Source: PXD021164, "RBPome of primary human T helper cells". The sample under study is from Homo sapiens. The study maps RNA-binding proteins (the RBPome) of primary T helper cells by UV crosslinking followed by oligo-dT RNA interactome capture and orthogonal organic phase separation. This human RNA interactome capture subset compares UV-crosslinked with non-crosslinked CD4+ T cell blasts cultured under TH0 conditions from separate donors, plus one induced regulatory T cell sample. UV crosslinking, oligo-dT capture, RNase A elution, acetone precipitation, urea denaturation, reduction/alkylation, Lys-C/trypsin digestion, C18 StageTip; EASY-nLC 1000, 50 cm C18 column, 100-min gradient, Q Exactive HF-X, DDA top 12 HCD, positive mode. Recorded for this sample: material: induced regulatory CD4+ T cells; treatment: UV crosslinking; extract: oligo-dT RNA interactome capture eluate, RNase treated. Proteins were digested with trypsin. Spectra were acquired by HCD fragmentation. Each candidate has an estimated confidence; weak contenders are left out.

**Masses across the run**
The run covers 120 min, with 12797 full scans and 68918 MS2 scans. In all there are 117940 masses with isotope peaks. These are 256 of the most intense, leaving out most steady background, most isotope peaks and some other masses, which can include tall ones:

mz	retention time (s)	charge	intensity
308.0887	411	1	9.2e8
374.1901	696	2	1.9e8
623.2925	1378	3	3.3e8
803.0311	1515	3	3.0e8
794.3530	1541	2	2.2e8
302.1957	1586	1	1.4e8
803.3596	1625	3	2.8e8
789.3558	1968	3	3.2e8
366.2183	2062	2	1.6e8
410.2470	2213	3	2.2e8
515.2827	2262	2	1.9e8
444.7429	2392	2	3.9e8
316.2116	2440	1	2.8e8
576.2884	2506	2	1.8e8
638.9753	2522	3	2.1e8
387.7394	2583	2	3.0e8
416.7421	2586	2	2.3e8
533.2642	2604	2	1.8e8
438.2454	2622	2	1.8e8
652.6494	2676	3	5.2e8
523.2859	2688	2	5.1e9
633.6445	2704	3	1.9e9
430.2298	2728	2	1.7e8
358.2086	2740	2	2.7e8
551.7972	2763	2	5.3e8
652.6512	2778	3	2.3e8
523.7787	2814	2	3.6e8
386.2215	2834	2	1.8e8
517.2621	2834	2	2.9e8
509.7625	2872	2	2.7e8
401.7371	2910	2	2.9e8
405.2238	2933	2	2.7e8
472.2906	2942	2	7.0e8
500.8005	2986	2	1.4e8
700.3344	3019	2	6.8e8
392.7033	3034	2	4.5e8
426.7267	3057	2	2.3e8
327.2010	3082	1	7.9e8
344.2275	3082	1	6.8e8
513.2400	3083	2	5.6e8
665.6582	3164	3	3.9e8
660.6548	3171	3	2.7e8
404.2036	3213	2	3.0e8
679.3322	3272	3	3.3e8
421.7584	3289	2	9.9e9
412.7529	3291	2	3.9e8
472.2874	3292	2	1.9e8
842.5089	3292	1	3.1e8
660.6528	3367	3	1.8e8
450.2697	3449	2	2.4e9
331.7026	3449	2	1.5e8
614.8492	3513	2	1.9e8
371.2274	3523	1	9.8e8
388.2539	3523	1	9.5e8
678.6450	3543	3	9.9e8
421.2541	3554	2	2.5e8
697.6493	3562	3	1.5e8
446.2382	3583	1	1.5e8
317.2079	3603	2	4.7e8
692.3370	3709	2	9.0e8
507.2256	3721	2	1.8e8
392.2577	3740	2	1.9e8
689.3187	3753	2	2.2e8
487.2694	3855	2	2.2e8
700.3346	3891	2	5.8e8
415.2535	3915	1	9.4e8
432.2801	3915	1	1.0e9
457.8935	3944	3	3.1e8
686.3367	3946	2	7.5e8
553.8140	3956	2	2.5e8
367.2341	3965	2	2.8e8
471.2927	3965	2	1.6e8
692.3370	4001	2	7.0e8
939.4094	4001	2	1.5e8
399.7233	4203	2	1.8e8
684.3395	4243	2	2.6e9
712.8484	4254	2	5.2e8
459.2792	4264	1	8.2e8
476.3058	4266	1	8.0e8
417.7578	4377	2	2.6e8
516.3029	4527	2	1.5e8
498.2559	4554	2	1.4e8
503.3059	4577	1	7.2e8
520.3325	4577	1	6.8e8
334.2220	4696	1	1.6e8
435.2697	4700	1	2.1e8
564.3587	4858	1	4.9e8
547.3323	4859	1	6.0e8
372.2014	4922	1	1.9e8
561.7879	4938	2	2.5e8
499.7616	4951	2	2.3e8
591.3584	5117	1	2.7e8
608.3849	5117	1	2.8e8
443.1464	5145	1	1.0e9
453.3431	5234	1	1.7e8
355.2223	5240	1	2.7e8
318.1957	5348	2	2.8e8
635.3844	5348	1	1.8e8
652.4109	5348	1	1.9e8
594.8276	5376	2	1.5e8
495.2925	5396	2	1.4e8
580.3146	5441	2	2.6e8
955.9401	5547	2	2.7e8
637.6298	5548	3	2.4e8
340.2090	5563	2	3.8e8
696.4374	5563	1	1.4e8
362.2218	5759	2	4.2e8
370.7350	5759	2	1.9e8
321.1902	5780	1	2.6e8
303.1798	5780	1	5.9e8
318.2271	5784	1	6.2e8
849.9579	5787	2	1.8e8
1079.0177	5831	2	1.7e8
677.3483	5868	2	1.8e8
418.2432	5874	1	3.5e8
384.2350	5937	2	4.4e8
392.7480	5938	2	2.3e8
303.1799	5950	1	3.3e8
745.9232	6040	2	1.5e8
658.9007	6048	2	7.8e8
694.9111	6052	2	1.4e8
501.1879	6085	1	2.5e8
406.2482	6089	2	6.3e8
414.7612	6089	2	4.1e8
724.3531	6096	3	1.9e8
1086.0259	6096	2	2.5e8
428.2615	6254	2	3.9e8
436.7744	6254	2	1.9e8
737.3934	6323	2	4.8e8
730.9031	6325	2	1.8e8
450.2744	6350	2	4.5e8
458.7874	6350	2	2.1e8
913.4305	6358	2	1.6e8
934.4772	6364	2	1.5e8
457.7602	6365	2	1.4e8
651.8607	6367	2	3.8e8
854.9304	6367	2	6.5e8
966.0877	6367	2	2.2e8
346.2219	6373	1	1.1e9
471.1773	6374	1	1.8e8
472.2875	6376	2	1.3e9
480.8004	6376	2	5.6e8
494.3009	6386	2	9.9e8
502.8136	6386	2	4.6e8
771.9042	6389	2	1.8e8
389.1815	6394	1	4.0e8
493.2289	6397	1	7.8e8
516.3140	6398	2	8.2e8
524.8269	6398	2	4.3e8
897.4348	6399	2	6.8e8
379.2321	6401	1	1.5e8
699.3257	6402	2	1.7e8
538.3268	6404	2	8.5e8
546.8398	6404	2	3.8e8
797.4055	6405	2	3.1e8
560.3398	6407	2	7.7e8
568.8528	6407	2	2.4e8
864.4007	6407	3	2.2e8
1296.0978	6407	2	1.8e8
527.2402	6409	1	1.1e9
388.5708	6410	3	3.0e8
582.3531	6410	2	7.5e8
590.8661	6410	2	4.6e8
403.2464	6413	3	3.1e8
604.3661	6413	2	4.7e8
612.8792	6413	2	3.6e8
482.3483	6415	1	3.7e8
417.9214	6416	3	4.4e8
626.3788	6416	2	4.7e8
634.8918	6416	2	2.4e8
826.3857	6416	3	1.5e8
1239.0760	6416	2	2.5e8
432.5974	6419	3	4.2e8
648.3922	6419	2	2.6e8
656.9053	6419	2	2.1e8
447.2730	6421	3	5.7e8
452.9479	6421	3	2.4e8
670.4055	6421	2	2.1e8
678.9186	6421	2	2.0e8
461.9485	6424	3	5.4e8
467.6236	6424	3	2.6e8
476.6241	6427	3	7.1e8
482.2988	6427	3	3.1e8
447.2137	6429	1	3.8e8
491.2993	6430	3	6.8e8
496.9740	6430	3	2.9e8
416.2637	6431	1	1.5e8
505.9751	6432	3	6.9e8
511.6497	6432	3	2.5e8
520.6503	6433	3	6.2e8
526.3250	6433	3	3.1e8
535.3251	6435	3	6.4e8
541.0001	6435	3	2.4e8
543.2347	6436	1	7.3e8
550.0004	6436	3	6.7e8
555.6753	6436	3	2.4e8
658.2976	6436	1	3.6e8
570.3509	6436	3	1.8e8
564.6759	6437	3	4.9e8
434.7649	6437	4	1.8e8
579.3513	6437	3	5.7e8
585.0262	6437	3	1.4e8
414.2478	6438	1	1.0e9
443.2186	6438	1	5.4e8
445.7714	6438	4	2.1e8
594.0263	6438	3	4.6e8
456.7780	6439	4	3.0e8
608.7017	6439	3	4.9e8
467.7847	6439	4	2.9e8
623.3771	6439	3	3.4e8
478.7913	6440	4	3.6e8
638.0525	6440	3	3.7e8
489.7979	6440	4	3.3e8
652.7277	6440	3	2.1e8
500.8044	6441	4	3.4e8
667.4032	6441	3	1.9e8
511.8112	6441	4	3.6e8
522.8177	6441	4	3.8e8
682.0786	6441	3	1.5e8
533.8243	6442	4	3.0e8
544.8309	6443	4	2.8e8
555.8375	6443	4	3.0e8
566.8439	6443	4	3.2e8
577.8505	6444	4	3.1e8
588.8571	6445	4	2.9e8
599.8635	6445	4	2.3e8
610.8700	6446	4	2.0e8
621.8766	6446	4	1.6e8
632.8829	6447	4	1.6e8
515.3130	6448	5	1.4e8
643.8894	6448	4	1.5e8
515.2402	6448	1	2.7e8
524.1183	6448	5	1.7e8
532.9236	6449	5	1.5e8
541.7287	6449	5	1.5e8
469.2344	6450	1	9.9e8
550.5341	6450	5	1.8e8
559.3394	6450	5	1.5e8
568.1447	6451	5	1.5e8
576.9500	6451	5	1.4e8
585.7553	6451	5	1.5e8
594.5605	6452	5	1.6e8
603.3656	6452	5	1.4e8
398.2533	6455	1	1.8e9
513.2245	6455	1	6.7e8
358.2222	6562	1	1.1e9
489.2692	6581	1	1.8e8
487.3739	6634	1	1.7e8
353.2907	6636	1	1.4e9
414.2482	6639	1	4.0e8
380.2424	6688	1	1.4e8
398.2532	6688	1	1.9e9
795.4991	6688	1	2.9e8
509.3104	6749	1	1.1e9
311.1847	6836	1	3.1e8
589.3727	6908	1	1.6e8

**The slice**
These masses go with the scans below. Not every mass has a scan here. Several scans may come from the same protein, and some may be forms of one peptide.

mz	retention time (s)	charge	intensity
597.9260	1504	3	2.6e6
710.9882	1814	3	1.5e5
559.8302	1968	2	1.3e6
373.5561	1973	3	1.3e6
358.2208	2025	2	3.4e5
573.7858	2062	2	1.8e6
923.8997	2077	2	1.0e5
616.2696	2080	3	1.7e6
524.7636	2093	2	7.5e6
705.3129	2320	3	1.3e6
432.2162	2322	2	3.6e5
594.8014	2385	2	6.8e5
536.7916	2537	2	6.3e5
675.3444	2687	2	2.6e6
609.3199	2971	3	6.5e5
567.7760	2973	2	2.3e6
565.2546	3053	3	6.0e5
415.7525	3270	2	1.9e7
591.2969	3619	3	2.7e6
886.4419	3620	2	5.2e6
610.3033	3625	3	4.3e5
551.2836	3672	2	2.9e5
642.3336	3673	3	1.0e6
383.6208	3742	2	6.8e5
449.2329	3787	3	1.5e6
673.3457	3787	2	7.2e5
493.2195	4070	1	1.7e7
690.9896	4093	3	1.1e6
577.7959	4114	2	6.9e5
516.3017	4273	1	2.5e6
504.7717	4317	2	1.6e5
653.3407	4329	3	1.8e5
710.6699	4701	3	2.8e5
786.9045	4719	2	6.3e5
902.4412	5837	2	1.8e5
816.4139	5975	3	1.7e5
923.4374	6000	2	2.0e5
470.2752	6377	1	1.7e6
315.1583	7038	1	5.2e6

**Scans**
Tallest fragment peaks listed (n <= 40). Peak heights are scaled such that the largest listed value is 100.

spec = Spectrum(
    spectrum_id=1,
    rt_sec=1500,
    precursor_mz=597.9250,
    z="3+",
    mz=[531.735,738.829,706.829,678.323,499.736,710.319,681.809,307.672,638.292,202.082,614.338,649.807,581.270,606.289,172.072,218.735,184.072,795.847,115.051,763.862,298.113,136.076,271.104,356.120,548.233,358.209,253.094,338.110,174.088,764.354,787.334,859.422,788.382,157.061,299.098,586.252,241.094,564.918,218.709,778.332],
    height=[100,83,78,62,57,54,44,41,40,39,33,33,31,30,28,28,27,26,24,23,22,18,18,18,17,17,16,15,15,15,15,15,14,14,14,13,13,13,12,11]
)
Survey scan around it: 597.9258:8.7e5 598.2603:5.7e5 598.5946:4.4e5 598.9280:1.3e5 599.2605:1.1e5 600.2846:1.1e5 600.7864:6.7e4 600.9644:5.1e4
Possible sequences:
* GGSNGGSNVGM[Oxidation]EDGERPR: 0.99
From: Protein PRRC2A (PRRC2A, P48634)
Interpreted peaks: 115.051: b2+ | 172.072: internal NG | 174.088: a3+ | 184.072: b3-H2O+ | 202.082: b3+ | 298.113: b4-H2O+ | 299.098: b4-NH3+ | 307.672: y5++ | 356.120: b5-NH3+ | 499.736: y9-CH4SO++ | 531.735: y9++ | 581.270: y10++ | 606.289: y11-CH4SO++ | 614.338: y5+ | 638.292: y11++ | 649.807: y12-CH4SO++ | 678.323: y13-CH4SO++ | 681.809: y12++ | 706.829: y14-CH4SO++ | 710.319: y13++ | 738.829: y14++ | 787.334: b10+ | 795.847: y15++

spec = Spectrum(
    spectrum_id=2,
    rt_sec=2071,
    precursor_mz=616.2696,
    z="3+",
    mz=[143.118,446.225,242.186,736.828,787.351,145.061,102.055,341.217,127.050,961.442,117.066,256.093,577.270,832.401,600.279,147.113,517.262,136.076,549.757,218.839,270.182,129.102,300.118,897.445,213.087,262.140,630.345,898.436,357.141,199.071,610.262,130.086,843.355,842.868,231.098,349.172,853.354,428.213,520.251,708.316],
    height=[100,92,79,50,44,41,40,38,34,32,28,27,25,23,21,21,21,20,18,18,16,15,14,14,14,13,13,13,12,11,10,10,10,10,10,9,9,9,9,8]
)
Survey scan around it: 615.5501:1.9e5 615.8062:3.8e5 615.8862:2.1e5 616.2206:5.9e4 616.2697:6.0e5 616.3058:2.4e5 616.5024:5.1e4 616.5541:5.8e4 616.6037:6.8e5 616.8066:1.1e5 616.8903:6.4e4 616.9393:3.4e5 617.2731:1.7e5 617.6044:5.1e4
Possible sequences:
* GSETGSETHESDLAPSDK: 0.99
From: Protein PRRC2A (PRRC2A, P48634)
Interpreted peaks: 102.055: imm. E | 117.066: a2+ | 127.050: b2-H2O+ | 129.102: y1-H2O+ | 130.086: y1-NH3+ | 145.061: b2+ | 147.113: y1+ | 213.087: internal ET-H2O | 231.098: internal ET | 256.093: b3-H2O+ | 262.140: y2+ | 300.118: internal PSD | 349.172: y3+ | 357.141: b4-H2O+ | 428.213: y4-H2O+ | 446.225: y4+ | 517.262: y5+ | 549.757: y10++ | 600.279: y11++ | 610.262: p-H2O+++ | 630.345: y6+ | 708.316: y13++ | 736.828: y14++ | 787.351: y15++ | 832.401: y8+ | 842.868: y16-H2O++ | 843.355: y16-NH3++ | 961.442: y9+

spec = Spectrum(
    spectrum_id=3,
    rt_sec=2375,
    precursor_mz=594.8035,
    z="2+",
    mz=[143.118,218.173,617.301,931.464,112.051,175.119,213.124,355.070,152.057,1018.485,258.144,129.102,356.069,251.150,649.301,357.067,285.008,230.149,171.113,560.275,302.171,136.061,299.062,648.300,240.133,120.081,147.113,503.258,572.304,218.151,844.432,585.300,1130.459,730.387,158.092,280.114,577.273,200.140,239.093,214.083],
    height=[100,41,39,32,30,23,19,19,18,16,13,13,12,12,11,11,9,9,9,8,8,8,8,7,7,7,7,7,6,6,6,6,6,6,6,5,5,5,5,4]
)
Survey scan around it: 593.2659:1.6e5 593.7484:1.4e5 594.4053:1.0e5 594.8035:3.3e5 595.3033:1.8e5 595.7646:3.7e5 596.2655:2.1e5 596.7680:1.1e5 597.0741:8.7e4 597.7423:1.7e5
Possible sequences:
* [Carbamidomethyl]-LSSNLGGPGSSR: 0.85
* anything else: 0.15
From: Protein PRRC2A (PRRC2A, P48634)
Interpreted peaks: 143.118: a1+ | 158.092: y1-NH3+ | 171.113: b1+ | 175.119: y1+ | 230.149: a2+ | 240.133: b2-H2O+ | 258.144: b2+ | 503.258: y5+ | 560.275: y6+ | 572.304: b5+ | 617.301: y7+ | 730.387: y8+ | 844.432: y9+ | 931.464: y10+ | 1018.485: y11+

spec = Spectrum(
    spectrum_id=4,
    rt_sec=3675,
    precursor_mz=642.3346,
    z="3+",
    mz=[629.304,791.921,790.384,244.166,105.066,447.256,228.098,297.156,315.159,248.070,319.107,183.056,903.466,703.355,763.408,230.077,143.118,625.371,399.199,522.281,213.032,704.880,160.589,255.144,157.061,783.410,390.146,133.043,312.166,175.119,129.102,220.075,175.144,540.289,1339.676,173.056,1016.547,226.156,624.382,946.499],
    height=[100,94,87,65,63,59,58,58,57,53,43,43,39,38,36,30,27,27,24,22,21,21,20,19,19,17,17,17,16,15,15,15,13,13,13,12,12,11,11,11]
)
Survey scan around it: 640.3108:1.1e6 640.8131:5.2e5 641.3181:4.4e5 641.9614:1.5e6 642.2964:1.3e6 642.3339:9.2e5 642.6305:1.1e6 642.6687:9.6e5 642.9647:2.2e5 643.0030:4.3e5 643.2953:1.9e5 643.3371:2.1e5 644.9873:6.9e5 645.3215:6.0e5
Possible sequences:
* GDGIGPTRQPPSQGLGYPK: 0.90
From: Protein PRRC2A (PRRC2A, P48634)
Interpreted peaks: 129.102: y1-H2O+ | 173.056: b2+ | 226.156: y2-H2O+ | 230.077: b3+ | 244.166: y2+ | 522.281: y10++ | 763.408: y14++ | 783.410: y15-NH3++ | 791.921: y15++ | 946.499: y9+

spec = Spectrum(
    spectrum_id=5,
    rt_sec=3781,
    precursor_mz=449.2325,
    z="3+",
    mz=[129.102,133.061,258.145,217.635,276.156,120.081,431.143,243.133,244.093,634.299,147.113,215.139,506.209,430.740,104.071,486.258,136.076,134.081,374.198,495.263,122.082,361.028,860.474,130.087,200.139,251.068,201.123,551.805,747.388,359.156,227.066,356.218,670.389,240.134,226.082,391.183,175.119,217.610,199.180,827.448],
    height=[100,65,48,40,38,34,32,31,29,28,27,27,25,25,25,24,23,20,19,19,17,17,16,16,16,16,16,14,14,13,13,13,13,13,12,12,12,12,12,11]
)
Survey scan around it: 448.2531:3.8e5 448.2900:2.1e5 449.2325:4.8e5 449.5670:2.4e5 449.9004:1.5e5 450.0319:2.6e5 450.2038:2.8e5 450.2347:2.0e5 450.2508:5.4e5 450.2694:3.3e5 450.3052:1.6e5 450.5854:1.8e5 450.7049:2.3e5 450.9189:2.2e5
Possible sequences:
* ELENIIQETEK: 0.99
From: Protein OS-9 (OS9, Q13438)
Interpreted peaks: 129.102: y1-H2O+ | 130.087: y1-NH3+ | 147.113: y1+ | 215.139: a2+ | 243.133: b2+ | 258.145: y2-H2O+ | 276.156: y2+ | 359.156: internal QET | 374.198: y6++ | 430.740: y7++ | 634.299: y5+ | 747.388: y6+ | 860.474: y7+

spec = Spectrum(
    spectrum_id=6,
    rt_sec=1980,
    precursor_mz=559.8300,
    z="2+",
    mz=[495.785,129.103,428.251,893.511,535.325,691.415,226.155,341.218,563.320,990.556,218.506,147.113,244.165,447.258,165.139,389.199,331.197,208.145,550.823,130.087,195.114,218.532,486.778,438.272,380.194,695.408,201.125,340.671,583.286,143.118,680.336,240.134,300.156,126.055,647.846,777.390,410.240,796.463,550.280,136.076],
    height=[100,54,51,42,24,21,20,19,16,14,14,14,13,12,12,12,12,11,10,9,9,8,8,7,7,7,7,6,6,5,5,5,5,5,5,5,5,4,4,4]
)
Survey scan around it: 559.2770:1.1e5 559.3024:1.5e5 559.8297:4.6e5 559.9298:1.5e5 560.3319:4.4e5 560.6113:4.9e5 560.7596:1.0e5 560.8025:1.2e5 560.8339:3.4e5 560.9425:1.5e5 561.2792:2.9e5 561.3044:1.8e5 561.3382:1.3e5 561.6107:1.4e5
Possible sequences:
* KPPTGPLPPSK: 0.99
From: Protein PRRC2A (PRRC2A, P48634)
Interpreted peaks: 129.103: y1-H2O+ | 130.087: y1-NH3+ | 147.113: y1+ | 195.114: internal PP | 208.145: b2-H2O+ | 226.155: b2+ | 331.197: y3+ | 410.240: y4-H2O+ | 428.251: y4+ | 447.258: y9++ | 486.778: b10++ | 495.785: y10++ | 550.823: p-H2O++ | 563.320: internal PPTGPL | 691.415: b7+ | 695.408: y7+ | 796.463: y8+ | 893.511: y9+ | 990.556: y10+
Another precursor seems to contribute: GTSSHLPPPPK (2+, m/z 559.30): 244.165: y2+ | 341.218: y3+ | 438.272: y4+ | 535.325: y5+ | 583.286: b6+ | 680.336: b7+ | 777.390: b8+

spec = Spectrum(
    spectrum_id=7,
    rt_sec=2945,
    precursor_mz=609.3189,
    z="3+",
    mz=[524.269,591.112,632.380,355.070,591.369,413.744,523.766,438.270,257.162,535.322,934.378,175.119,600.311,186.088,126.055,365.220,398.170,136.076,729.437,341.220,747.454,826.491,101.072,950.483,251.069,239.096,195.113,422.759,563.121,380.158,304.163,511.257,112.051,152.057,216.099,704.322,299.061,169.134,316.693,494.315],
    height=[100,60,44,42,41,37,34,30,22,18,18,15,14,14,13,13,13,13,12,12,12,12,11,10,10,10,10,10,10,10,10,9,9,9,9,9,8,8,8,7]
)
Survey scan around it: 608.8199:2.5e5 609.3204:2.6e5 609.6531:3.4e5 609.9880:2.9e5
Possible sequences:
* EANTLAGQSQPPPPPPPK: 0.90
From: Roquin-1 (RC3H1, Q5TC82)
Interpreted peaks: 101.072: imm. Q | 316.693: y6++ | 341.220: y3+ | 365.220: y7++ | 398.170: b4-H2O+ | 413.744: y8++ | 438.270: y4+ | 511.257: b5-H2O+ | 535.322: y5+ | 600.311: b6+ | 632.380: y6+ | 729.437: y7+ | 826.491: y8+

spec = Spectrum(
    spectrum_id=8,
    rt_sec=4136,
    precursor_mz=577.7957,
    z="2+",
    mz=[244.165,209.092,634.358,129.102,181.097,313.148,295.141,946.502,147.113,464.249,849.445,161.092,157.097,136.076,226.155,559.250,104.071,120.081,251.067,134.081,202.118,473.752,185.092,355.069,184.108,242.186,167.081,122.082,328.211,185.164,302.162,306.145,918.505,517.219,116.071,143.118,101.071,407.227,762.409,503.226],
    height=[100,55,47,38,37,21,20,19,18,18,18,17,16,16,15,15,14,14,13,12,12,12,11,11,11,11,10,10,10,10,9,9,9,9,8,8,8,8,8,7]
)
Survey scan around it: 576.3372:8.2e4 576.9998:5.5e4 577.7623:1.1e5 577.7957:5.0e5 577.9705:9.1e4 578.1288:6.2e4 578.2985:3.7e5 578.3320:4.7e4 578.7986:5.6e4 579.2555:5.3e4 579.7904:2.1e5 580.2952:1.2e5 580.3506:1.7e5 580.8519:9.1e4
Possible sequences:
* [Gln->pyro-Glu]-QPPSQGLGYPK: 0.99
From: Protein PRRC2A (PRRC2A, P48634)
Interpreted peaks: 101.071: imm. Q | 129.102: y1-H2O+ | 136.076: imm. Y | 147.113: y1+ | 157.097: internal PS-CO | 167.081: internal PS-H2O | 181.097: a2+ | 185.092: internal PS | 209.092: b2+ | 226.155: y2-H2O+ | 244.165: y2+ | 295.141: internal PSQ-H2O | 306.145: b3+ | 313.148: internal PSQ | 407.227: y3+ | 464.249: y4+ | 473.752: y9++ | 503.226: b5-H2O+ | 634.358: y6+ | 762.409: y7+ | 849.445: y8+ | 946.502: y9+

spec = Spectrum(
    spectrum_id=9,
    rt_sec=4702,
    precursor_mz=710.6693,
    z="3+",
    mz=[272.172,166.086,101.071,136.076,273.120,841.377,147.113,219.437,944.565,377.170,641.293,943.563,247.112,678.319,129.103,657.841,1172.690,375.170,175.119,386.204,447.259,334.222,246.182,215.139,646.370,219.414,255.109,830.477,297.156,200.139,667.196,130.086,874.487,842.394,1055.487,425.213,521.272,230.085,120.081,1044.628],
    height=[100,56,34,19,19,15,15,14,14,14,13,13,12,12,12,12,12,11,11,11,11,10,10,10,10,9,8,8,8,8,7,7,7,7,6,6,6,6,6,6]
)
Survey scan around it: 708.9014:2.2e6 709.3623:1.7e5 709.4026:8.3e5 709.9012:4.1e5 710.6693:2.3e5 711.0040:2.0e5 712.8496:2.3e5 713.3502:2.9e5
Possible sequences:
* GSQLYPAQQTDVYYQDPR selected as M+1: 0.90
From: Roquin-1 (RC3H1, Q5TC82)
Interpreted peaks: 101.071: imm. Q | 136.076: imm. Y | 175.119: y1+ | 255.109: b3-H2O+ | 272.172: y2+ | 273.120: b3+ | 297.156: internal PAQ | 386.204: b4+ | 425.213: internal PAQQ | 641.293: internal PAQQTD | 678.319: y5+ | 841.377: y6+ | 1055.487: y8+

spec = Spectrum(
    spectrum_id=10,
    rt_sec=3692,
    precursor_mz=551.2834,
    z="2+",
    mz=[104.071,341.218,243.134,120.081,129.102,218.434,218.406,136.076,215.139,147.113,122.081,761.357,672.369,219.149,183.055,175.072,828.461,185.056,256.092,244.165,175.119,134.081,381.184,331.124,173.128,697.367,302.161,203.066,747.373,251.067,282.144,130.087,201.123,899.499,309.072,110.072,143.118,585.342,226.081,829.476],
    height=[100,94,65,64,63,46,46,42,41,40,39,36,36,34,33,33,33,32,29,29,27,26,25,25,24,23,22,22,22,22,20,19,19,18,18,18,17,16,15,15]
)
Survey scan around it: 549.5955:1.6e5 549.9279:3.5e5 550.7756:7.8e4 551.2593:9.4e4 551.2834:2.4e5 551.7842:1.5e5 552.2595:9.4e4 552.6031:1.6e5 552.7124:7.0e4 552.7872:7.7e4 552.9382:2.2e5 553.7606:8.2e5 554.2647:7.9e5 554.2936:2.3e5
Possible sequences:
* DSAGVSPFPPK: 0.99
From: Protein PRRC2A (PRRC2A, P48634)
Interpreted peaks: 120.081: imm. F | 129.102: y1-H2O+ | 130.087: y1-NH3+ | 147.113: y1+ | 175.072: a2+ | 185.056: b2-H2O+ | 203.066: b2+ | 244.165: y2+ | 256.092: b3-H2O+ | 331.124: b4+ | 341.218: y3+ | 585.342: y5+ | 672.369: y6+ | 828.461: y8+ | 899.499: y9+

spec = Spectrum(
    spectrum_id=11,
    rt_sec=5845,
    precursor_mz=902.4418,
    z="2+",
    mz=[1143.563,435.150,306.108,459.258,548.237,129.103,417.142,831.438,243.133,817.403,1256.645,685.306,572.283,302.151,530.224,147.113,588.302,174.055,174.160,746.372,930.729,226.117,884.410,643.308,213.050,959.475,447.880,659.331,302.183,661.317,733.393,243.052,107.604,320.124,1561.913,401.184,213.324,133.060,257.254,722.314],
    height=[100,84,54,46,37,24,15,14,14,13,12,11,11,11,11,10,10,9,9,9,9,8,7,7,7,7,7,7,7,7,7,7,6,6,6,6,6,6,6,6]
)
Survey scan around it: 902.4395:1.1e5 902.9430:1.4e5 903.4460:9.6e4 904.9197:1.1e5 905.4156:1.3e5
Possible sequences:
* DW[Trp->Kynurenin]ELLPSAAASAEPQSK: 0.90
From: Protein PRRC2A (PRRC2A, P48634)
Interpreted peaks: 129.103: y1-H2O+ | 147.113: y1+ | 226.117: internal PQ | 243.133: internal EL | 306.108: b2+ | 320.124: internal W[Trp->Kynurenin]E | 417.142: b3-H2O+ | 435.150: b3+ | 459.258: y4+ | 530.224: b4-H2O+ | 548.237: b4+ | 572.283: y12++ | 588.302: y5+ | 643.308: b5-H2O+ | 659.331: y6+ | 661.317: b5+ | 746.372: y7+ | 817.403: y8+ | 959.475: y10+ | 1143.563: y12+ | 1256.645: y13+

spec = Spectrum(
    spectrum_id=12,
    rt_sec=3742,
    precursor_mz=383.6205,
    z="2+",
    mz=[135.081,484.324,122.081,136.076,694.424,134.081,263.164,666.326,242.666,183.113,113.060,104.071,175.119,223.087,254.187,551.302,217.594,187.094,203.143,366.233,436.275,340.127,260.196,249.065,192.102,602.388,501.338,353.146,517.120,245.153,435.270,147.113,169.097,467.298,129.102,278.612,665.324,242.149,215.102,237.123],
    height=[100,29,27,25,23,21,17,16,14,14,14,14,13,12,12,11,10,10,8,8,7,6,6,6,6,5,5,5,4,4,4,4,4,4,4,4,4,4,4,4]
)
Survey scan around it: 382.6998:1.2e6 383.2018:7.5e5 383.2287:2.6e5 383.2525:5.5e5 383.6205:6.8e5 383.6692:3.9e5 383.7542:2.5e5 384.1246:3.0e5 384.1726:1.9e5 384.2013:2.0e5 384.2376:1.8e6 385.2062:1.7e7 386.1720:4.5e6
Possible sequences: no confident match

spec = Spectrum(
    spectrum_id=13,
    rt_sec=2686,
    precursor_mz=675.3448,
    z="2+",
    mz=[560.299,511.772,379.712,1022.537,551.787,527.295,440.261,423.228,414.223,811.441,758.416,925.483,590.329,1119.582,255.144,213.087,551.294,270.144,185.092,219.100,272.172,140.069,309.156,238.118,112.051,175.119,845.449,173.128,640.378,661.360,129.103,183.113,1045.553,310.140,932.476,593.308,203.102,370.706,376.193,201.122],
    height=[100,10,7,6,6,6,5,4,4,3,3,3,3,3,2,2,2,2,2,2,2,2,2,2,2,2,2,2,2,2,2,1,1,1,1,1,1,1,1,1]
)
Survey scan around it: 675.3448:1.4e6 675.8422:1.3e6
Possible sequences:
* ETPPNGNLSPAPR: 0.99
From: Protein PRRC2A (PRRC2A, P48634)
Interpreted peaks: 173.128: internal LS-CO | 175.119: y1+ | 183.113: internal LS-H2O | 185.092: internal SP | 201.122: internal LS | 203.102: a2+ | 213.087: b2-H2O+ | 255.144: y2-NH3+ | 272.172: y2+ | 309.156: internal PPN | 310.140: b3-H2O+ | 440.261: y4+ | 511.772: y10++ | 527.295: y5+ | 551.294: y11-H2O++ | 551.787: y11-NH3++ | 560.299: y11++ | 593.308: internal PPNGNL | 640.378: y6+ | 811.441: y8+ | 925.483: y9+ | 1022.537: y10+ | 1119.582: y11+

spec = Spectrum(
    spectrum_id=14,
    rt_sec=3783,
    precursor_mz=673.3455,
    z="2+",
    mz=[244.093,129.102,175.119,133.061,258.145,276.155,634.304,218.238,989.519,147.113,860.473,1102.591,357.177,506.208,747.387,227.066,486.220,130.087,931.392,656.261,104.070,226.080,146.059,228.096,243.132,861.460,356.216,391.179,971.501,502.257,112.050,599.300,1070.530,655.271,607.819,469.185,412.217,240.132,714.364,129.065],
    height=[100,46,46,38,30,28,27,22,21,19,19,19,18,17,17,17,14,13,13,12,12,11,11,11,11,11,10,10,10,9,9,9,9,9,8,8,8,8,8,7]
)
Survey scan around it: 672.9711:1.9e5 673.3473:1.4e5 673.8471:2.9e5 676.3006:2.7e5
Possible sequences:
* ELNEIIQETEK: 0.40
* ELENIIQETEK: 0.35
* anything else: 0.25
These differ by one swap of neighbours.
Interpreted peaks (first sequence): 129.102: y1-H2O+ | 130.087: y1-NH3+ | 147.113: y1+ | 243.132: b2+ | 258.145: y2-H2O+ | 276.155: y2+ | 356.216: internal EII | 357.177: b3+ | 486.220: b4+ | 599.300: b5+ | 634.304: y5+ | 747.387: y6+ | 860.473: y7+ | 971.501: y8-H2O+ | 989.519: y8+ | 1070.530: b9+

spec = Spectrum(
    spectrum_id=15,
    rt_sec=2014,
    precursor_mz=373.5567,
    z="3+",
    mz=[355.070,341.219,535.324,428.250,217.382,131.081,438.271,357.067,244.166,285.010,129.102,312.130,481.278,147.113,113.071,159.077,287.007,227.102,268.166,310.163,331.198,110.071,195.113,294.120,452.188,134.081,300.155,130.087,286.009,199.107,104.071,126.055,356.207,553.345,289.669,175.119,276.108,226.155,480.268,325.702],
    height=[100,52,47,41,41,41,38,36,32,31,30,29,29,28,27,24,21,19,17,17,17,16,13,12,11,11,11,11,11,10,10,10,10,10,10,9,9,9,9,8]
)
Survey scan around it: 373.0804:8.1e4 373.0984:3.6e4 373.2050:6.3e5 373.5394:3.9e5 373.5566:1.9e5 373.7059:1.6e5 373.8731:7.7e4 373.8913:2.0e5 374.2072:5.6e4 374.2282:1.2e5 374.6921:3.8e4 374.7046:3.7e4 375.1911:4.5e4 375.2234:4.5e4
Same neutral mass as scan 6, at another charge. The peaks in common include that scan's b2+, y1+, y3+ and y4+.
Possible sequences:
* KPPTGPLPPSK: 0.99
From: Protein PRRC2A (PRRC2A, P48634)
Interpreted peaks: 129.102: y1-H2O+ | 130.087: y1-NH3+ | 147.113: y1+ | 226.155: b2+ | 289.669: b6++ | 331.198: y3+ | 428.250: y4+ | 481.278: b5+

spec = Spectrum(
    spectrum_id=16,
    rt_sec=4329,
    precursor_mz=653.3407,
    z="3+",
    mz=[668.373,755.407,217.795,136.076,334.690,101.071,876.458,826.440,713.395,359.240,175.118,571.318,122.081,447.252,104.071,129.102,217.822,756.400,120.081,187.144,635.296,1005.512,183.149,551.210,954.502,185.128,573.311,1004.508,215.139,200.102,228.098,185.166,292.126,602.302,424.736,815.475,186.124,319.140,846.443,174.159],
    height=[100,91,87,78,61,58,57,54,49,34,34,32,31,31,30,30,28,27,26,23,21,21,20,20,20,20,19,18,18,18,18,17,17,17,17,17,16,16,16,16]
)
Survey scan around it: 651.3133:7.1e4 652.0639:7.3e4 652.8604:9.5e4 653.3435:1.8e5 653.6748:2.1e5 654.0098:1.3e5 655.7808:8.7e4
Possible sequences:
* TQRVDLYQQASPPDALR: 0.99
From: Protein PRRC2A (PRRC2A, P48634)
Interpreted peaks: 101.071: imm. Q | 136.076: imm. Y | 175.118: y1+ | 185.128: internal AL | 200.102: internal QA | 292.126: internal YQ | 334.690: y6++ | 359.240: y3+ | 571.318: y5+ | 602.302: b10++ | 668.373: y6+ | 713.395: b6+ | 755.407: y7+ | 826.440: y8+ | 876.458: b7+ | 954.502: y9+ | 1004.508: b8+ | 1005.512: b8+ isotope

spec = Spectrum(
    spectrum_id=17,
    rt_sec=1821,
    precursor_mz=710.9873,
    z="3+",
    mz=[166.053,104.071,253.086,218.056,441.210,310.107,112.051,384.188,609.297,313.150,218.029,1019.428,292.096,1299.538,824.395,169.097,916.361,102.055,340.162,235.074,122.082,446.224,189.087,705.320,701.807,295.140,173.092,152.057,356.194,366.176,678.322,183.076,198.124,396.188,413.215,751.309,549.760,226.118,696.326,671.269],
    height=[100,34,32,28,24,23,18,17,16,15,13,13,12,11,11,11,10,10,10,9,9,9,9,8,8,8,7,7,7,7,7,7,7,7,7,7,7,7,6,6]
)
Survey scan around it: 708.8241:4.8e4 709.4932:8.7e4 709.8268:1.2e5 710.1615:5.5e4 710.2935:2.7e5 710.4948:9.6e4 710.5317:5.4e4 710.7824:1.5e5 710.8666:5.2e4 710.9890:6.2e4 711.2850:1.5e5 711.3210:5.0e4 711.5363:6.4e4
Possible sequences:
* QRGSETGSETHESDLAPSDK: 0.60
* anything else: 0.40
From: Protein PRRC2A (PRRC2A, P48634), if the peptide is right
Interpreted peaks: 102.055: imm. E | 446.224: y4+ | 549.760: y10++ | 705.320: p-NH3+++ | 751.309: b14++ | 1299.538: b12+

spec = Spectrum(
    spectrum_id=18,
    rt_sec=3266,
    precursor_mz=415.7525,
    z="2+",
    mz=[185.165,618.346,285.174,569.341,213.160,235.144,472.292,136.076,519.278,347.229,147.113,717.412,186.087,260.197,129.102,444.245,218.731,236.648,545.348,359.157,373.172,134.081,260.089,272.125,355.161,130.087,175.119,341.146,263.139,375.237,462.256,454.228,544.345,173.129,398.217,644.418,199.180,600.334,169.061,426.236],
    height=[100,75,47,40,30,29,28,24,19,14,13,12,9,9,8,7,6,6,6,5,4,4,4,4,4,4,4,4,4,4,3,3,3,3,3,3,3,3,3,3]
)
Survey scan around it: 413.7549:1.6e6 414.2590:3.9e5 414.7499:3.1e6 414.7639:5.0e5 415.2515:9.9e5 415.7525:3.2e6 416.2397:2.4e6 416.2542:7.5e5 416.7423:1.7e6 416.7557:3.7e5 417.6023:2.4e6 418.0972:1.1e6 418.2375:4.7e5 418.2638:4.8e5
Possible sequences:
* LVVGDSLK: 0.99
From: Protein PRRC2A (PRRC2A, P48634)
Interpreted peaks: 129.102: y1-H2O+ | 130.087: y1-NH3+ | 147.113: y1+ | 185.165: a2+ | 213.160: b2+ | 260.089: internal GDS | 260.197: y2+ | 272.125: internal VGD | 347.229: y3+ | 359.157: internal VGDS | 373.172: internal GDSL | 444.245: y4-H2O+ | 462.256: y4+ | 519.278: y5+ | 600.334: y6-H2O+ | 618.346: y6+ | 717.412: y7+

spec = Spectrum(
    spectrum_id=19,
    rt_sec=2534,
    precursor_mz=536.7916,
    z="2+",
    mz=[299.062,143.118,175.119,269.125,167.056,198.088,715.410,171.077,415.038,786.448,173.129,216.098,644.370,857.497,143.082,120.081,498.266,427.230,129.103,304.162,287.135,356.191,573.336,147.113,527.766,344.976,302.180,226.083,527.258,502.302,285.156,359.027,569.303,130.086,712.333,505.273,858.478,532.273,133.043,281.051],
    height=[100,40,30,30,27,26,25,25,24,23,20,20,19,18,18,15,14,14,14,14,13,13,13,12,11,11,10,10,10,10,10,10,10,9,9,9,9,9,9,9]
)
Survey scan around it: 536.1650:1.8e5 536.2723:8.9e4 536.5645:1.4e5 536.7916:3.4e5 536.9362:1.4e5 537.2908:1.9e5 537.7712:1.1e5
Possible sequences:
* [Carbamidomethyl]-GTAAAAAAAAAAK: 0.65
* anything else: 0.35
From: Large ribosomal subunit protein eL14 (RPL14, P50914), if the peptide is right
Interpreted peaks: 129.103: y1-H2O+ | 130.086: y1-NH3+ | 147.113: y1+ | 198.088: b2-H2O+ | 216.098: b2+ | 269.125: b3-H2O+ | 285.156: internal AAAA | 287.135: b3+ | 502.302: y6+ | 573.336: y7+ | 644.370: y8+ | 715.410: y9+ | 786.448: y10+

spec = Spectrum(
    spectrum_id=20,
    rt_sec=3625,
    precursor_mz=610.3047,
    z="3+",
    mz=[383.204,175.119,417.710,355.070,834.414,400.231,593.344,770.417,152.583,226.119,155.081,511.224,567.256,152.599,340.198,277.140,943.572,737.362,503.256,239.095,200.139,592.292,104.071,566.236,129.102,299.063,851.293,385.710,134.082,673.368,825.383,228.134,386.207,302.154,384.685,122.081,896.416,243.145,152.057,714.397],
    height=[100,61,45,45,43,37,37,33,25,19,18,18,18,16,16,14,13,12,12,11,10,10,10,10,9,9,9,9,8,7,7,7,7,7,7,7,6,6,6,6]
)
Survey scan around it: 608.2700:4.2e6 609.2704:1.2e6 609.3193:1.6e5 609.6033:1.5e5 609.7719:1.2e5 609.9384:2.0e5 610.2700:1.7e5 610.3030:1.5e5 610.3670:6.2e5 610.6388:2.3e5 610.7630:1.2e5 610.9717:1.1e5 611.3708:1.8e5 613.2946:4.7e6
Possible sequences:
* [Carbamidomethyl]-AVGTPGGGGGGAVPGISAM[Oxidation]SR: 0.35
* anything else: 0.65
From: Protein PRRC2A (PRRC2A, P48634), if the peptide is right
Interpreted peaks: 175.119: y1+ | 200.139: a2+ | 228.134: b2+ | 385.710: y8-CH4SO++ | 386.207: b4+ | 417.710: y8++ | 503.256: y5-CH4SO+ | 567.256: y5+ | 737.362: y7+ | 770.417: y8-CH4SO+ | 825.383: b11+ | 834.414: y8+ | 896.416: b12+

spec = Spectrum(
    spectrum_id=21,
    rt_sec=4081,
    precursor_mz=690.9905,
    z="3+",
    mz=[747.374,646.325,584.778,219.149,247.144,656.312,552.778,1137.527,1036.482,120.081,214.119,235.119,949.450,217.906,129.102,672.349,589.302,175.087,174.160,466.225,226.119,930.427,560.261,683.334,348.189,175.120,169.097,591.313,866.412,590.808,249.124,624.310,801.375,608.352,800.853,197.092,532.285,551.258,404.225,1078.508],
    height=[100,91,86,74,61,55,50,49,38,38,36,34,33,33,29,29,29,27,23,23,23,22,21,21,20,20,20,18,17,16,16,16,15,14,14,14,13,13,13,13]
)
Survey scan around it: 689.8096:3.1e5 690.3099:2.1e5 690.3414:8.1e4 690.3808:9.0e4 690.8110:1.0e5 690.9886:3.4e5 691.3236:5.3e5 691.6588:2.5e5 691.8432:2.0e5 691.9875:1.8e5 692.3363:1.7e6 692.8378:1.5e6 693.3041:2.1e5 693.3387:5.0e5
Possible sequences:
* VNSGLSSDPHFEEPGPM[Oxidation]VR: 0.90
From: Protein PRRC2A (PRRC2A, P48634)
Interpreted peaks: 120.081: imm. F | 175.120: y1+ | 197.092: b2-NH3+ | 214.119: b2+ | 608.352: y6-CH4SO+ | 624.310: y11-CH4SO++ | 656.312: y11++ | 672.349: y6+ | 800.853: y14++ | 930.427: y8+

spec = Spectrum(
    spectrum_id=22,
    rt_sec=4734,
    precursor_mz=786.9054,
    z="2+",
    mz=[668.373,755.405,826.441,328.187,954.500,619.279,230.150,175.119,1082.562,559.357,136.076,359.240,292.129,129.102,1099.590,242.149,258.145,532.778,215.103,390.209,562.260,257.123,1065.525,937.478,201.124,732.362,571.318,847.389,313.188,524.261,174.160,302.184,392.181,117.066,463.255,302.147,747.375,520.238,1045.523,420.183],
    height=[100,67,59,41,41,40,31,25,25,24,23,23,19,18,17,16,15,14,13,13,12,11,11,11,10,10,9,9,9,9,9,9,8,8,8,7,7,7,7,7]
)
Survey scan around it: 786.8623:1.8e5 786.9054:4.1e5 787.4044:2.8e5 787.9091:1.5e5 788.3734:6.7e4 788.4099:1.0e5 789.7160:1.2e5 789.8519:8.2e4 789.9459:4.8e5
Compared with scan 16, the neutral mass is about 385.20 Da lighter. Recurring here: that scan's y1+, y3+, y5+, y6+, y7+, y8+ and y9+. Moved by the same mass: scan 16's b6+ to 328.187 (b3+ here).
Possible sequences:
* VDLYQQASPPDALR: 0.99
From: Protein PRRC2A (PRRC2A, P48634)
Interpreted peaks: 136.076: imm. Y | 175.119: y1+ | 215.103: b2+ | 257.123: internal QQ | 292.129: internal YQ | 328.187: b3+ | 359.240: y3+ | 392.181: internal DLY | 520.238: internal DLYQ | 532.778: y10-H2O++ | 571.318: y5+ | 668.373: y6+ | 755.405: y7+ | 826.441: y8+ | 937.478: y9-NH3+ | 954.500: y9+ | 1065.525: y10-NH3+ | 1082.562: y10+

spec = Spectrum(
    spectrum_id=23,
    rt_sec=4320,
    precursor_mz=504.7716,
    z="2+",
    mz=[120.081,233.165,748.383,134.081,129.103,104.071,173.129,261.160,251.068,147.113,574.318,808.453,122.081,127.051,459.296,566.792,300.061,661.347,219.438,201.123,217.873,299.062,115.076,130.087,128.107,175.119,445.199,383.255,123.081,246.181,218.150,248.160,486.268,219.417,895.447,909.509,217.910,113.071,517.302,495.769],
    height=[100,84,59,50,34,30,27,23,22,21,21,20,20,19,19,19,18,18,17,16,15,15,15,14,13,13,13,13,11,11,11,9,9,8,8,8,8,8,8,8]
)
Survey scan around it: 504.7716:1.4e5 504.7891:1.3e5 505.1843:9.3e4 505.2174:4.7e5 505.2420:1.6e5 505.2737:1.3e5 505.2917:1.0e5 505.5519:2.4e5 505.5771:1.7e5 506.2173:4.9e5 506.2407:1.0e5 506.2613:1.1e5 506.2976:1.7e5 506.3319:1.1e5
Possible sequences:
* IFSLEGTNK: 0.98
From: Integrin alpha-11 (ITGA11, Q9UKX5)
Interpreted peaks: 120.081: imm. F | 129.103: y1-H2O+ | 130.087: y1-NH3+ | 147.113: y1+ | 233.165: a2+ | 261.160: b2+ | 495.769: p-H2O++ | 661.347: y6+ | 748.383: b7+ | 895.447: y8+

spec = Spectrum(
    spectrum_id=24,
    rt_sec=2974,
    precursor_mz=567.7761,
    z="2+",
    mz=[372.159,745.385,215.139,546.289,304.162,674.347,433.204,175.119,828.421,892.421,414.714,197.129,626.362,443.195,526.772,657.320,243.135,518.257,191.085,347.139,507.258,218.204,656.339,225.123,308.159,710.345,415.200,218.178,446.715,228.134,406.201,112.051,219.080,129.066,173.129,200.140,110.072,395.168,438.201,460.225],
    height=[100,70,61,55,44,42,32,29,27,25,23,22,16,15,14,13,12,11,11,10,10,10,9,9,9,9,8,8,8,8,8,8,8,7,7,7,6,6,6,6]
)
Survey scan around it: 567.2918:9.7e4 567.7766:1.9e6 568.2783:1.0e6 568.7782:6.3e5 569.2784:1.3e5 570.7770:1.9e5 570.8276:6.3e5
Possible sequences:
* EIM[Oxidation]AQLEER: 0.99
From: Roquin-1 (RC3H1, Q5TC82)
Interpreted peaks: 175.119: y1+ | 191.085: internal M[Oxidation]A-CO | 215.139: a2+ | 219.080: internal M[Oxidation]A | 225.123: b2-H2O+ | 243.135: b2+ | 304.162: y2+ | 347.139: internal M[Oxidation]AQ | 372.159: b3-H2O+ | 414.714: y7-CH4SO++ | 433.204: y3+ | 438.201: y7-NH3++ | 443.195: b4-H2O+ | 446.715: y7++ | 460.225: internal IM[Oxidation]AQ | 546.289: y4+ | 656.339: y5-H2O+ | 657.320: y5-NH3+ | 674.347: y5+ | 745.385: y6+ | 828.421: y7-CH4SO+ | 892.421: y7+

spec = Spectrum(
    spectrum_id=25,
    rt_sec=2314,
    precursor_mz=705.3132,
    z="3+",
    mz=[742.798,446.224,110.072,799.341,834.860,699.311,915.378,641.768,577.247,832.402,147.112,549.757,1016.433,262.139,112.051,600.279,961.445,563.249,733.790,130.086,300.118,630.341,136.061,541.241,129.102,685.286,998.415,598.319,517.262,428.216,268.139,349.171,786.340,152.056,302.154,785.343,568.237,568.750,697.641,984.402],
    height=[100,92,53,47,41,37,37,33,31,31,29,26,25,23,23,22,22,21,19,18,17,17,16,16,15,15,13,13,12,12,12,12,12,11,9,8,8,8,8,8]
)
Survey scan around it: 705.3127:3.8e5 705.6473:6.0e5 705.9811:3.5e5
Against scan 2, this peptide measures about 267.13 Da heavier. Recurring here: that scan's y3+, y4+, y5+, y6+, y8+, y9+, y10++ and y11++.
Possible sequences:
* [Gln->pyro-Glu]-QRGSETGSETHESDLAPSDK: 0.99
From: Protein PRRC2A (PRRC2A, P48634)
Interpreted peaks: 110.072: imm. H | 129.102: y1-H2O+ | 130.086: y1-NH3+ | 147.112: y1+ | 262.139: y2+ | 268.139: b2+ | 300.118: internal PSD | 349.171: y3+ | 428.216: y4-H2O+ | 446.224: y4+ | 517.262: y5+ | 541.241: b5+ | 549.757: y10++ | 568.237: b11-H2O++ | 577.247: b11++ | 600.279: y11++ | 630.341: y6+ | 641.768: b12++ | 685.286: b13++ | 699.311: b7+ | 733.790: b14-H2O++ | 742.798: b14++ | 786.340: b8+ | 799.341: b15++ | 832.402: y8+ | 834.860: b16++ | 915.378: b9+ | 961.445: y9+ | 984.402: b19++ | 998.415: b10-H2O+ | 1016.433: b10+

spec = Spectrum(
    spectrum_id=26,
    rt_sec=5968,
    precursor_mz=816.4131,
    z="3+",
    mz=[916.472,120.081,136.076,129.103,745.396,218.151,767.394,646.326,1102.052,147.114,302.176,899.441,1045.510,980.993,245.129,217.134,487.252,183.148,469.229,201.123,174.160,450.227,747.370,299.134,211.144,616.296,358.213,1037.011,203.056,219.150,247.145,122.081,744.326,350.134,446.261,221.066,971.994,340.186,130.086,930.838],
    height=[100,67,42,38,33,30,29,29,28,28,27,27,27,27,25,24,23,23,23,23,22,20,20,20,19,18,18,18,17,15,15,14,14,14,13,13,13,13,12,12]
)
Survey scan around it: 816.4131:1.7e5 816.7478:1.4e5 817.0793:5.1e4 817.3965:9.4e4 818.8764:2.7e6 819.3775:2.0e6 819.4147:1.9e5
Possible sequences:
* FPLEEPGPRPLPW[Dioxidation]PPGSDEVAK: 0.35
* anything else: 0.65
From: Protein PRRC2A (PRRC2A, P48634), if the peptide is right
Interpreted peaks: 120.081: imm. F | 129.103: y1-H2O+ | 130.086: y1-NH3+ | 147.114: y1+ | 183.148: internal PL-CO | 201.123: y2-NH3+ | 211.144: internal PL | 217.134: a2+ | 218.151: y2+ | 245.129: b2+ | 340.186: internal PLE | 358.213: b3+ | 446.261: y4+ | 450.227: y9++ | 469.229: internal PLEE | 487.252: b4+ | 616.296: b5+ | 767.394: y21+++ | 899.441: y9+ | 916.472: y17++ | 971.994: y18-H2O++ | 980.993: y18++ | 1037.011: y19-NH3++ | 1045.510: y19++ | 1102.052: y20++

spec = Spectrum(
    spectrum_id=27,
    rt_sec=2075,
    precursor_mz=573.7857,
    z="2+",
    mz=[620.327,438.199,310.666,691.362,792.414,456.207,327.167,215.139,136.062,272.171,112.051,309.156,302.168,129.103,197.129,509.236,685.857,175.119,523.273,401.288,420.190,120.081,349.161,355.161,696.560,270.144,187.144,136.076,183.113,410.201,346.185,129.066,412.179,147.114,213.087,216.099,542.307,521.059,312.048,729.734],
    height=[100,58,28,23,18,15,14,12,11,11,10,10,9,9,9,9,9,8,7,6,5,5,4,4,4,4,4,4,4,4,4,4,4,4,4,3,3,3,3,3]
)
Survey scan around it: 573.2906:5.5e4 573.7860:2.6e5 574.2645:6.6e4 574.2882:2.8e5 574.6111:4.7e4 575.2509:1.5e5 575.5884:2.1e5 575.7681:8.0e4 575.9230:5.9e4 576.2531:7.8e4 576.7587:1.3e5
Possible sequences:
* [Gln->pyro-Glu]-QGSVTAPGGHPR: 0.98
From: Protein PRRC2A (PRRC2A, P48634)
Interpreted peaks: 175.119: y1+ | 270.144: internal TAP | 272.171: y2+ | 310.666: y6++ | 327.167: a4+ | 346.185: y7++ | 349.161: internal PGGH | 355.161: b4+ | 438.199: b10++ | 456.207: b5+ | 509.236: b6-H2O+ | 523.273: y5+ | 620.327: y6+ | 691.362: y7+ | 792.414: y8+

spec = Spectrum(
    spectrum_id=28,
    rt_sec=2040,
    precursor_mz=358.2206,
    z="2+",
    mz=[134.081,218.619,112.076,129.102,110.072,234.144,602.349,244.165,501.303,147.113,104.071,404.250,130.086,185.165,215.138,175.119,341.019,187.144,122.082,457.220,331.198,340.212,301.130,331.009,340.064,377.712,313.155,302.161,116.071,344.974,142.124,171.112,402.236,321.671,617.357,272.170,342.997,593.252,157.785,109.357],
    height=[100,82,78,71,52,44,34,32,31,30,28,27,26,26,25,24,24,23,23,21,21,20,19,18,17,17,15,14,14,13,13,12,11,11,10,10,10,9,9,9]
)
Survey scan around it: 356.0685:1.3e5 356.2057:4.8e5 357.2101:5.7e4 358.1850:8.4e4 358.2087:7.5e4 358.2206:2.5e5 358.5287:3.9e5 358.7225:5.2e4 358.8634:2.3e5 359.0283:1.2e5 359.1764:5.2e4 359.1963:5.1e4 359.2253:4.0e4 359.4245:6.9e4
Possible sequences:
* LTVASPK: 0.99
From: Ankyrin repeat domain-containing protein 17 (ANKRD17, O75179)
Interpreted peaks: 129.102: y1-H2O+ | 130.086: y1-NH3+ | 147.113: y1+ | 187.144: a2+ | 215.138: b2+ | 244.165: y2+ | 331.198: y3+ | 402.236: y4+ | 501.303: y5+ | 602.349: y6+

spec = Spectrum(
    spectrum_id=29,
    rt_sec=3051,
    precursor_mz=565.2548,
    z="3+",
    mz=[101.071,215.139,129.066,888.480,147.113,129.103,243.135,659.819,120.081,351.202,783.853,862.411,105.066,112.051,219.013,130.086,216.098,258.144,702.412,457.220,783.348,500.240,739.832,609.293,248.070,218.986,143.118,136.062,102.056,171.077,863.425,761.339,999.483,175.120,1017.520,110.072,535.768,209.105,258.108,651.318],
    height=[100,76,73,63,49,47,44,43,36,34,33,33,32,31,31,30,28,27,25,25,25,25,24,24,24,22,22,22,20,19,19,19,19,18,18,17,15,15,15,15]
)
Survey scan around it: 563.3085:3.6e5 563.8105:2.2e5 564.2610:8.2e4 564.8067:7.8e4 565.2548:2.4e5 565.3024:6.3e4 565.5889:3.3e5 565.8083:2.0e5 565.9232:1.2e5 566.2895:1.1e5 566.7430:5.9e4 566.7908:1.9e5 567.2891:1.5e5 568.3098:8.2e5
Possible sequences:
* GASC[Carbamidomethyl]TFAHSQEELEK: 0.99
From: Roquin-1 (RC3H1, Q5TC82)
Interpreted peaks: 101.071: a2+ | 102.056: imm. E | 110.072: imm. H | 120.081: imm. F | 129.066: b2+ | 129.103: y1-H2O+ | 130.086: y1-NH3+ | 147.113: y1+ | 209.105: internal AH | 215.139: internal EL-CO | 216.098: b3+ | 243.135: internal EL | 248.070: internal SC[Carbamidomethyl] | 258.108: internal QE | 258.144: y2-H2O+ | 457.220: internal TFAH | 500.240: y8++ | 609.293: y10++ | 659.819: y11++ | 739.832: y12++ | 783.348: y13++ | 783.853: y13++ isotope | 862.411: y7+ | 999.483: y8+

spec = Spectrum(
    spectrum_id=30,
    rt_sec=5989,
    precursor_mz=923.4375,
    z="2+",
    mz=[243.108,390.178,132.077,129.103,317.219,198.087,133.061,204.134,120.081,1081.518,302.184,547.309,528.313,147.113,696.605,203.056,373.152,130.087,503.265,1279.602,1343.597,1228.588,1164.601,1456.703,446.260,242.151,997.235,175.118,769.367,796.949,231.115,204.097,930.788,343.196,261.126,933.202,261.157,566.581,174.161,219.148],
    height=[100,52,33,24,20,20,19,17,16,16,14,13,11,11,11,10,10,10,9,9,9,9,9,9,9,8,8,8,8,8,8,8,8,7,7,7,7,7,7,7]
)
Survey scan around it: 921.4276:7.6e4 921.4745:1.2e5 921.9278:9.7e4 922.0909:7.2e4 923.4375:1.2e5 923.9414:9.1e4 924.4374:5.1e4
Possible sequences:
* [Carbamidomethyl]-GQFLDFSTM[Oxidation]QATELGK: 0.70
* anything else: 0.30
From: Protein PRRC2A (PRRC2A, P48634), if the peptide is right
Interpreted peaks: 120.081: imm. F | 129.103: y1-H2O+ | 130.087: y1-NH3+ | 147.113: y1+ | 204.134: y2+ | 243.108: b2+ | 317.219: y3+ | 373.152: b3-NH3+ | 390.178: b3+ | 446.260: y4+ | 503.265: b4+ | 547.309: y5+ | 1081.518: y10+ | 1228.588: y11+ | 1343.597: y12+ | 1456.703: y13+

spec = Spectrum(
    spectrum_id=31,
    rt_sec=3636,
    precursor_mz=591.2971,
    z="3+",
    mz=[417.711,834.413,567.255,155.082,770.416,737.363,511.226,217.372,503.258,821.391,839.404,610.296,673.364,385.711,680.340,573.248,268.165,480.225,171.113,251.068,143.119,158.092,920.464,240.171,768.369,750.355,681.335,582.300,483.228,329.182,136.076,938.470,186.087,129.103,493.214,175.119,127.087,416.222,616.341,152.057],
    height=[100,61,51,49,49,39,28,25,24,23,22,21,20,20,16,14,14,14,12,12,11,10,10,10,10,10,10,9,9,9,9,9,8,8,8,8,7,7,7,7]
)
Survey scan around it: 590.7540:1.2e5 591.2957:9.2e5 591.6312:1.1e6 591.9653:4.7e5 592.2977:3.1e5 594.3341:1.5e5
Possible sequences:
* AVGTPGGGGGGAVPGISAM[Oxidation]SR: 0.99
From: Protein PRRC2A (PRRC2A, P48634)
Interpreted peaks: 127.087: internal PG-CO | 143.119: a2+ | 155.082: internal PG | 158.092: y1-NH3+ | 171.113: b2+ | 175.119: y1+ | 186.087: internal GGA | 268.165: internal AVP | 329.182: b4+ | 385.711: y8-CH4SO++ | 416.222: y4-CH4SO+ | 417.711: y8++ | 480.225: y4+ | 503.258: y5-CH4SO+ | 567.255: y5+ | 616.341: y6-CH4SO+ | 673.364: y7-CH4SO+ | 680.340: y6+ | 737.363: y7+ | 750.355: b11-H2O+ | 768.369: b11+ | 770.416: y8-CH4SO+ | 821.391: b12-H2O+ | 834.413: y8+ | 839.404: b12+ | 920.464: b13-H2O+ | 938.470: b13+

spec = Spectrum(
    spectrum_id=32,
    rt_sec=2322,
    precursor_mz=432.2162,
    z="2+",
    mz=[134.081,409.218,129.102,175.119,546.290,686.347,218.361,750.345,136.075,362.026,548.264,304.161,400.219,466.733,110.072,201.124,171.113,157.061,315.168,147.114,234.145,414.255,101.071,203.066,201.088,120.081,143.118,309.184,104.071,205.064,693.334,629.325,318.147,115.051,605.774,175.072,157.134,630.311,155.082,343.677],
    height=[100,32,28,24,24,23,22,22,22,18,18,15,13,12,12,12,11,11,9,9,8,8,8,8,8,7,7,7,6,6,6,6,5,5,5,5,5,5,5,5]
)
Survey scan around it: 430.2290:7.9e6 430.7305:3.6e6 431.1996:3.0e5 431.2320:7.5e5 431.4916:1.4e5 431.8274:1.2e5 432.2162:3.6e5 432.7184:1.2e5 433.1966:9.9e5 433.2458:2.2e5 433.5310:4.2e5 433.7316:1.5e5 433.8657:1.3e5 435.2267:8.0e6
Possible sequences:
* LGM[Oxidation]LEER: 0.99
From: PAN2-PAN3 deadenylation complex subunit PAN3 (PAN3, Q58A45)
Interpreted peaks: 143.118: a2+ | 171.113: b2+ | 175.119: y1+ | 304.161: y2+ | 318.147: b3+ | 400.219: p-CH4SO++ | 546.290: y4+ | 629.325: y5-CH4SO+ | 686.347: y6-CH4SO+ | 693.334: y5+ | 750.345: y6+

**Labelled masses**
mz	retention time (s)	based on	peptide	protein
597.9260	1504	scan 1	GGSNGGSNVGM[Oxidation]EDGERPR	PRRC2A
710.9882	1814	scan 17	QRGSETGSETHESDLAPSDK (uncertain)	PRRC2A, if the peptide is right
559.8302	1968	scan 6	KPPTGPLPPSK	PRRC2A
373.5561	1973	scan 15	KPPTGPLPPSK	PRRC2A
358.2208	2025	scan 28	LTVASPK	ANKRD17
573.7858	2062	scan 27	[Gln->pyro-Glu]-QGSVTAPGGHPR	PRRC2A
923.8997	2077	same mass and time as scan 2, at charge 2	GSETGSETHESDLAPSDK	PRRC2A
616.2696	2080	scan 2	GSETGSETHESDLAPSDK	PRRC2A
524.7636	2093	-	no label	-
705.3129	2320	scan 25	[Gln->pyro-Glu]-QRGSETGSETHESDLAPSDK	PRRC2A
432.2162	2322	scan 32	LGM[Oxidation]LEER	PAN3
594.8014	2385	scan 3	[Carbamidomethyl]-LSSNLGGPGSSR	PRRC2A
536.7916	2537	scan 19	[Carbamidomethyl]-GTAAAAAAAAAAK (uncertain)	RPL14, if the peptide is right
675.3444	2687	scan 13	ETPPNGNLSPAPR	PRRC2A
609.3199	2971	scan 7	EANTLAGQSQPPPPPPPK	RC3H1
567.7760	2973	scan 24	EIM[Oxidation]AQLEER	RC3H1
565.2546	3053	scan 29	GASC[Carbamidomethyl]TFAHSQEELEK	RC3H1
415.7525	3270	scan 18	LVVGDSLK	PRRC2A
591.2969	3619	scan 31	AVGTPGGGGGGAVPGISAM[Oxidation]SR	PRRC2A
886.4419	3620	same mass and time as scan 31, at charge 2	AVGTPGGGGGGAVPGISAM[Oxidation]SR	PRRC2A
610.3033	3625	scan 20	[Carbamidomethyl]-AVGTPGGGGGGAVPGISAM[Oxidation]SR (only a guess)	PRRC2A, if the peptide is right
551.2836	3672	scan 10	DSAGVSPFPPK	PRRC2A
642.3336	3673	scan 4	GDGIGPTRQPPSQGLGYPK	PRRC2A
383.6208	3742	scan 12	no label	-
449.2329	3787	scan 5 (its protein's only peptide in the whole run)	ELENIIQETEK	OS9 (rests on one peptide)
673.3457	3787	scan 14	ELNEIIQETEK (only a guess)	-
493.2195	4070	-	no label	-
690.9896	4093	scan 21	VNSGLSSDPHFEEPGPM[Oxidation]VR	PRRC2A
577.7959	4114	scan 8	[Gln->pyro-Glu]-QPPSQGLGYPK	PRRC2A
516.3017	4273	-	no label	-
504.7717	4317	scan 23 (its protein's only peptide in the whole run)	IFSLEGTNK	ITGA11 (rests on one peptide)
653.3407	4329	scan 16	TQRVDLYQQASPPDALR	PRRC2A
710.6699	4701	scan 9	GSQLYPAQQTDVYYQDPR selected as M+1	RC3H1
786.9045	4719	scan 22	VDLYQQASPPDALR	PRRC2A
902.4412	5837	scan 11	DW[Trp->Kynurenin]ELLPSAAASAEPQSK	PRRC2A
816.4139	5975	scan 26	FPLEEPGPRPLPW[Dioxidation]PPGSDEVAK (only a guess)	PRRC2A, if the peptide is right
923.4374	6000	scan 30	[Carbamidomethyl]-GQFLDFSTM[Oxidation]QATELGK (uncertain)	PRRC2A, if the peptide is right
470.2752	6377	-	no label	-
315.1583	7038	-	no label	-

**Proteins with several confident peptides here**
- Scans 1, 2, 3, 4, 6, 8, 10, 11, 13, 15, 16, 18, 21, 22, 25, 27 and 31: 16 peptides of Protein PRRC2A (PRRC2A, P48634). These scans cover residues 620-638, 996-1008, 1103-1122, 1196-1206, 1224-1241, 1350-1370, 1487-1498, 1523-1541, 1549-1559, 1773-1780, 1798-1814, 2064-2075 and 2103-2119 of its 2157 residues. Scans 17, 20, 26 and 30 may belong here too.
- Scans 7, 9, 24 and 29: 4 peptides of Roquin-1 (RC3H1, Q5TC82). These scans cover residues 431-445, 580-597, 760-768 and 998-1015 of its 1133 residues.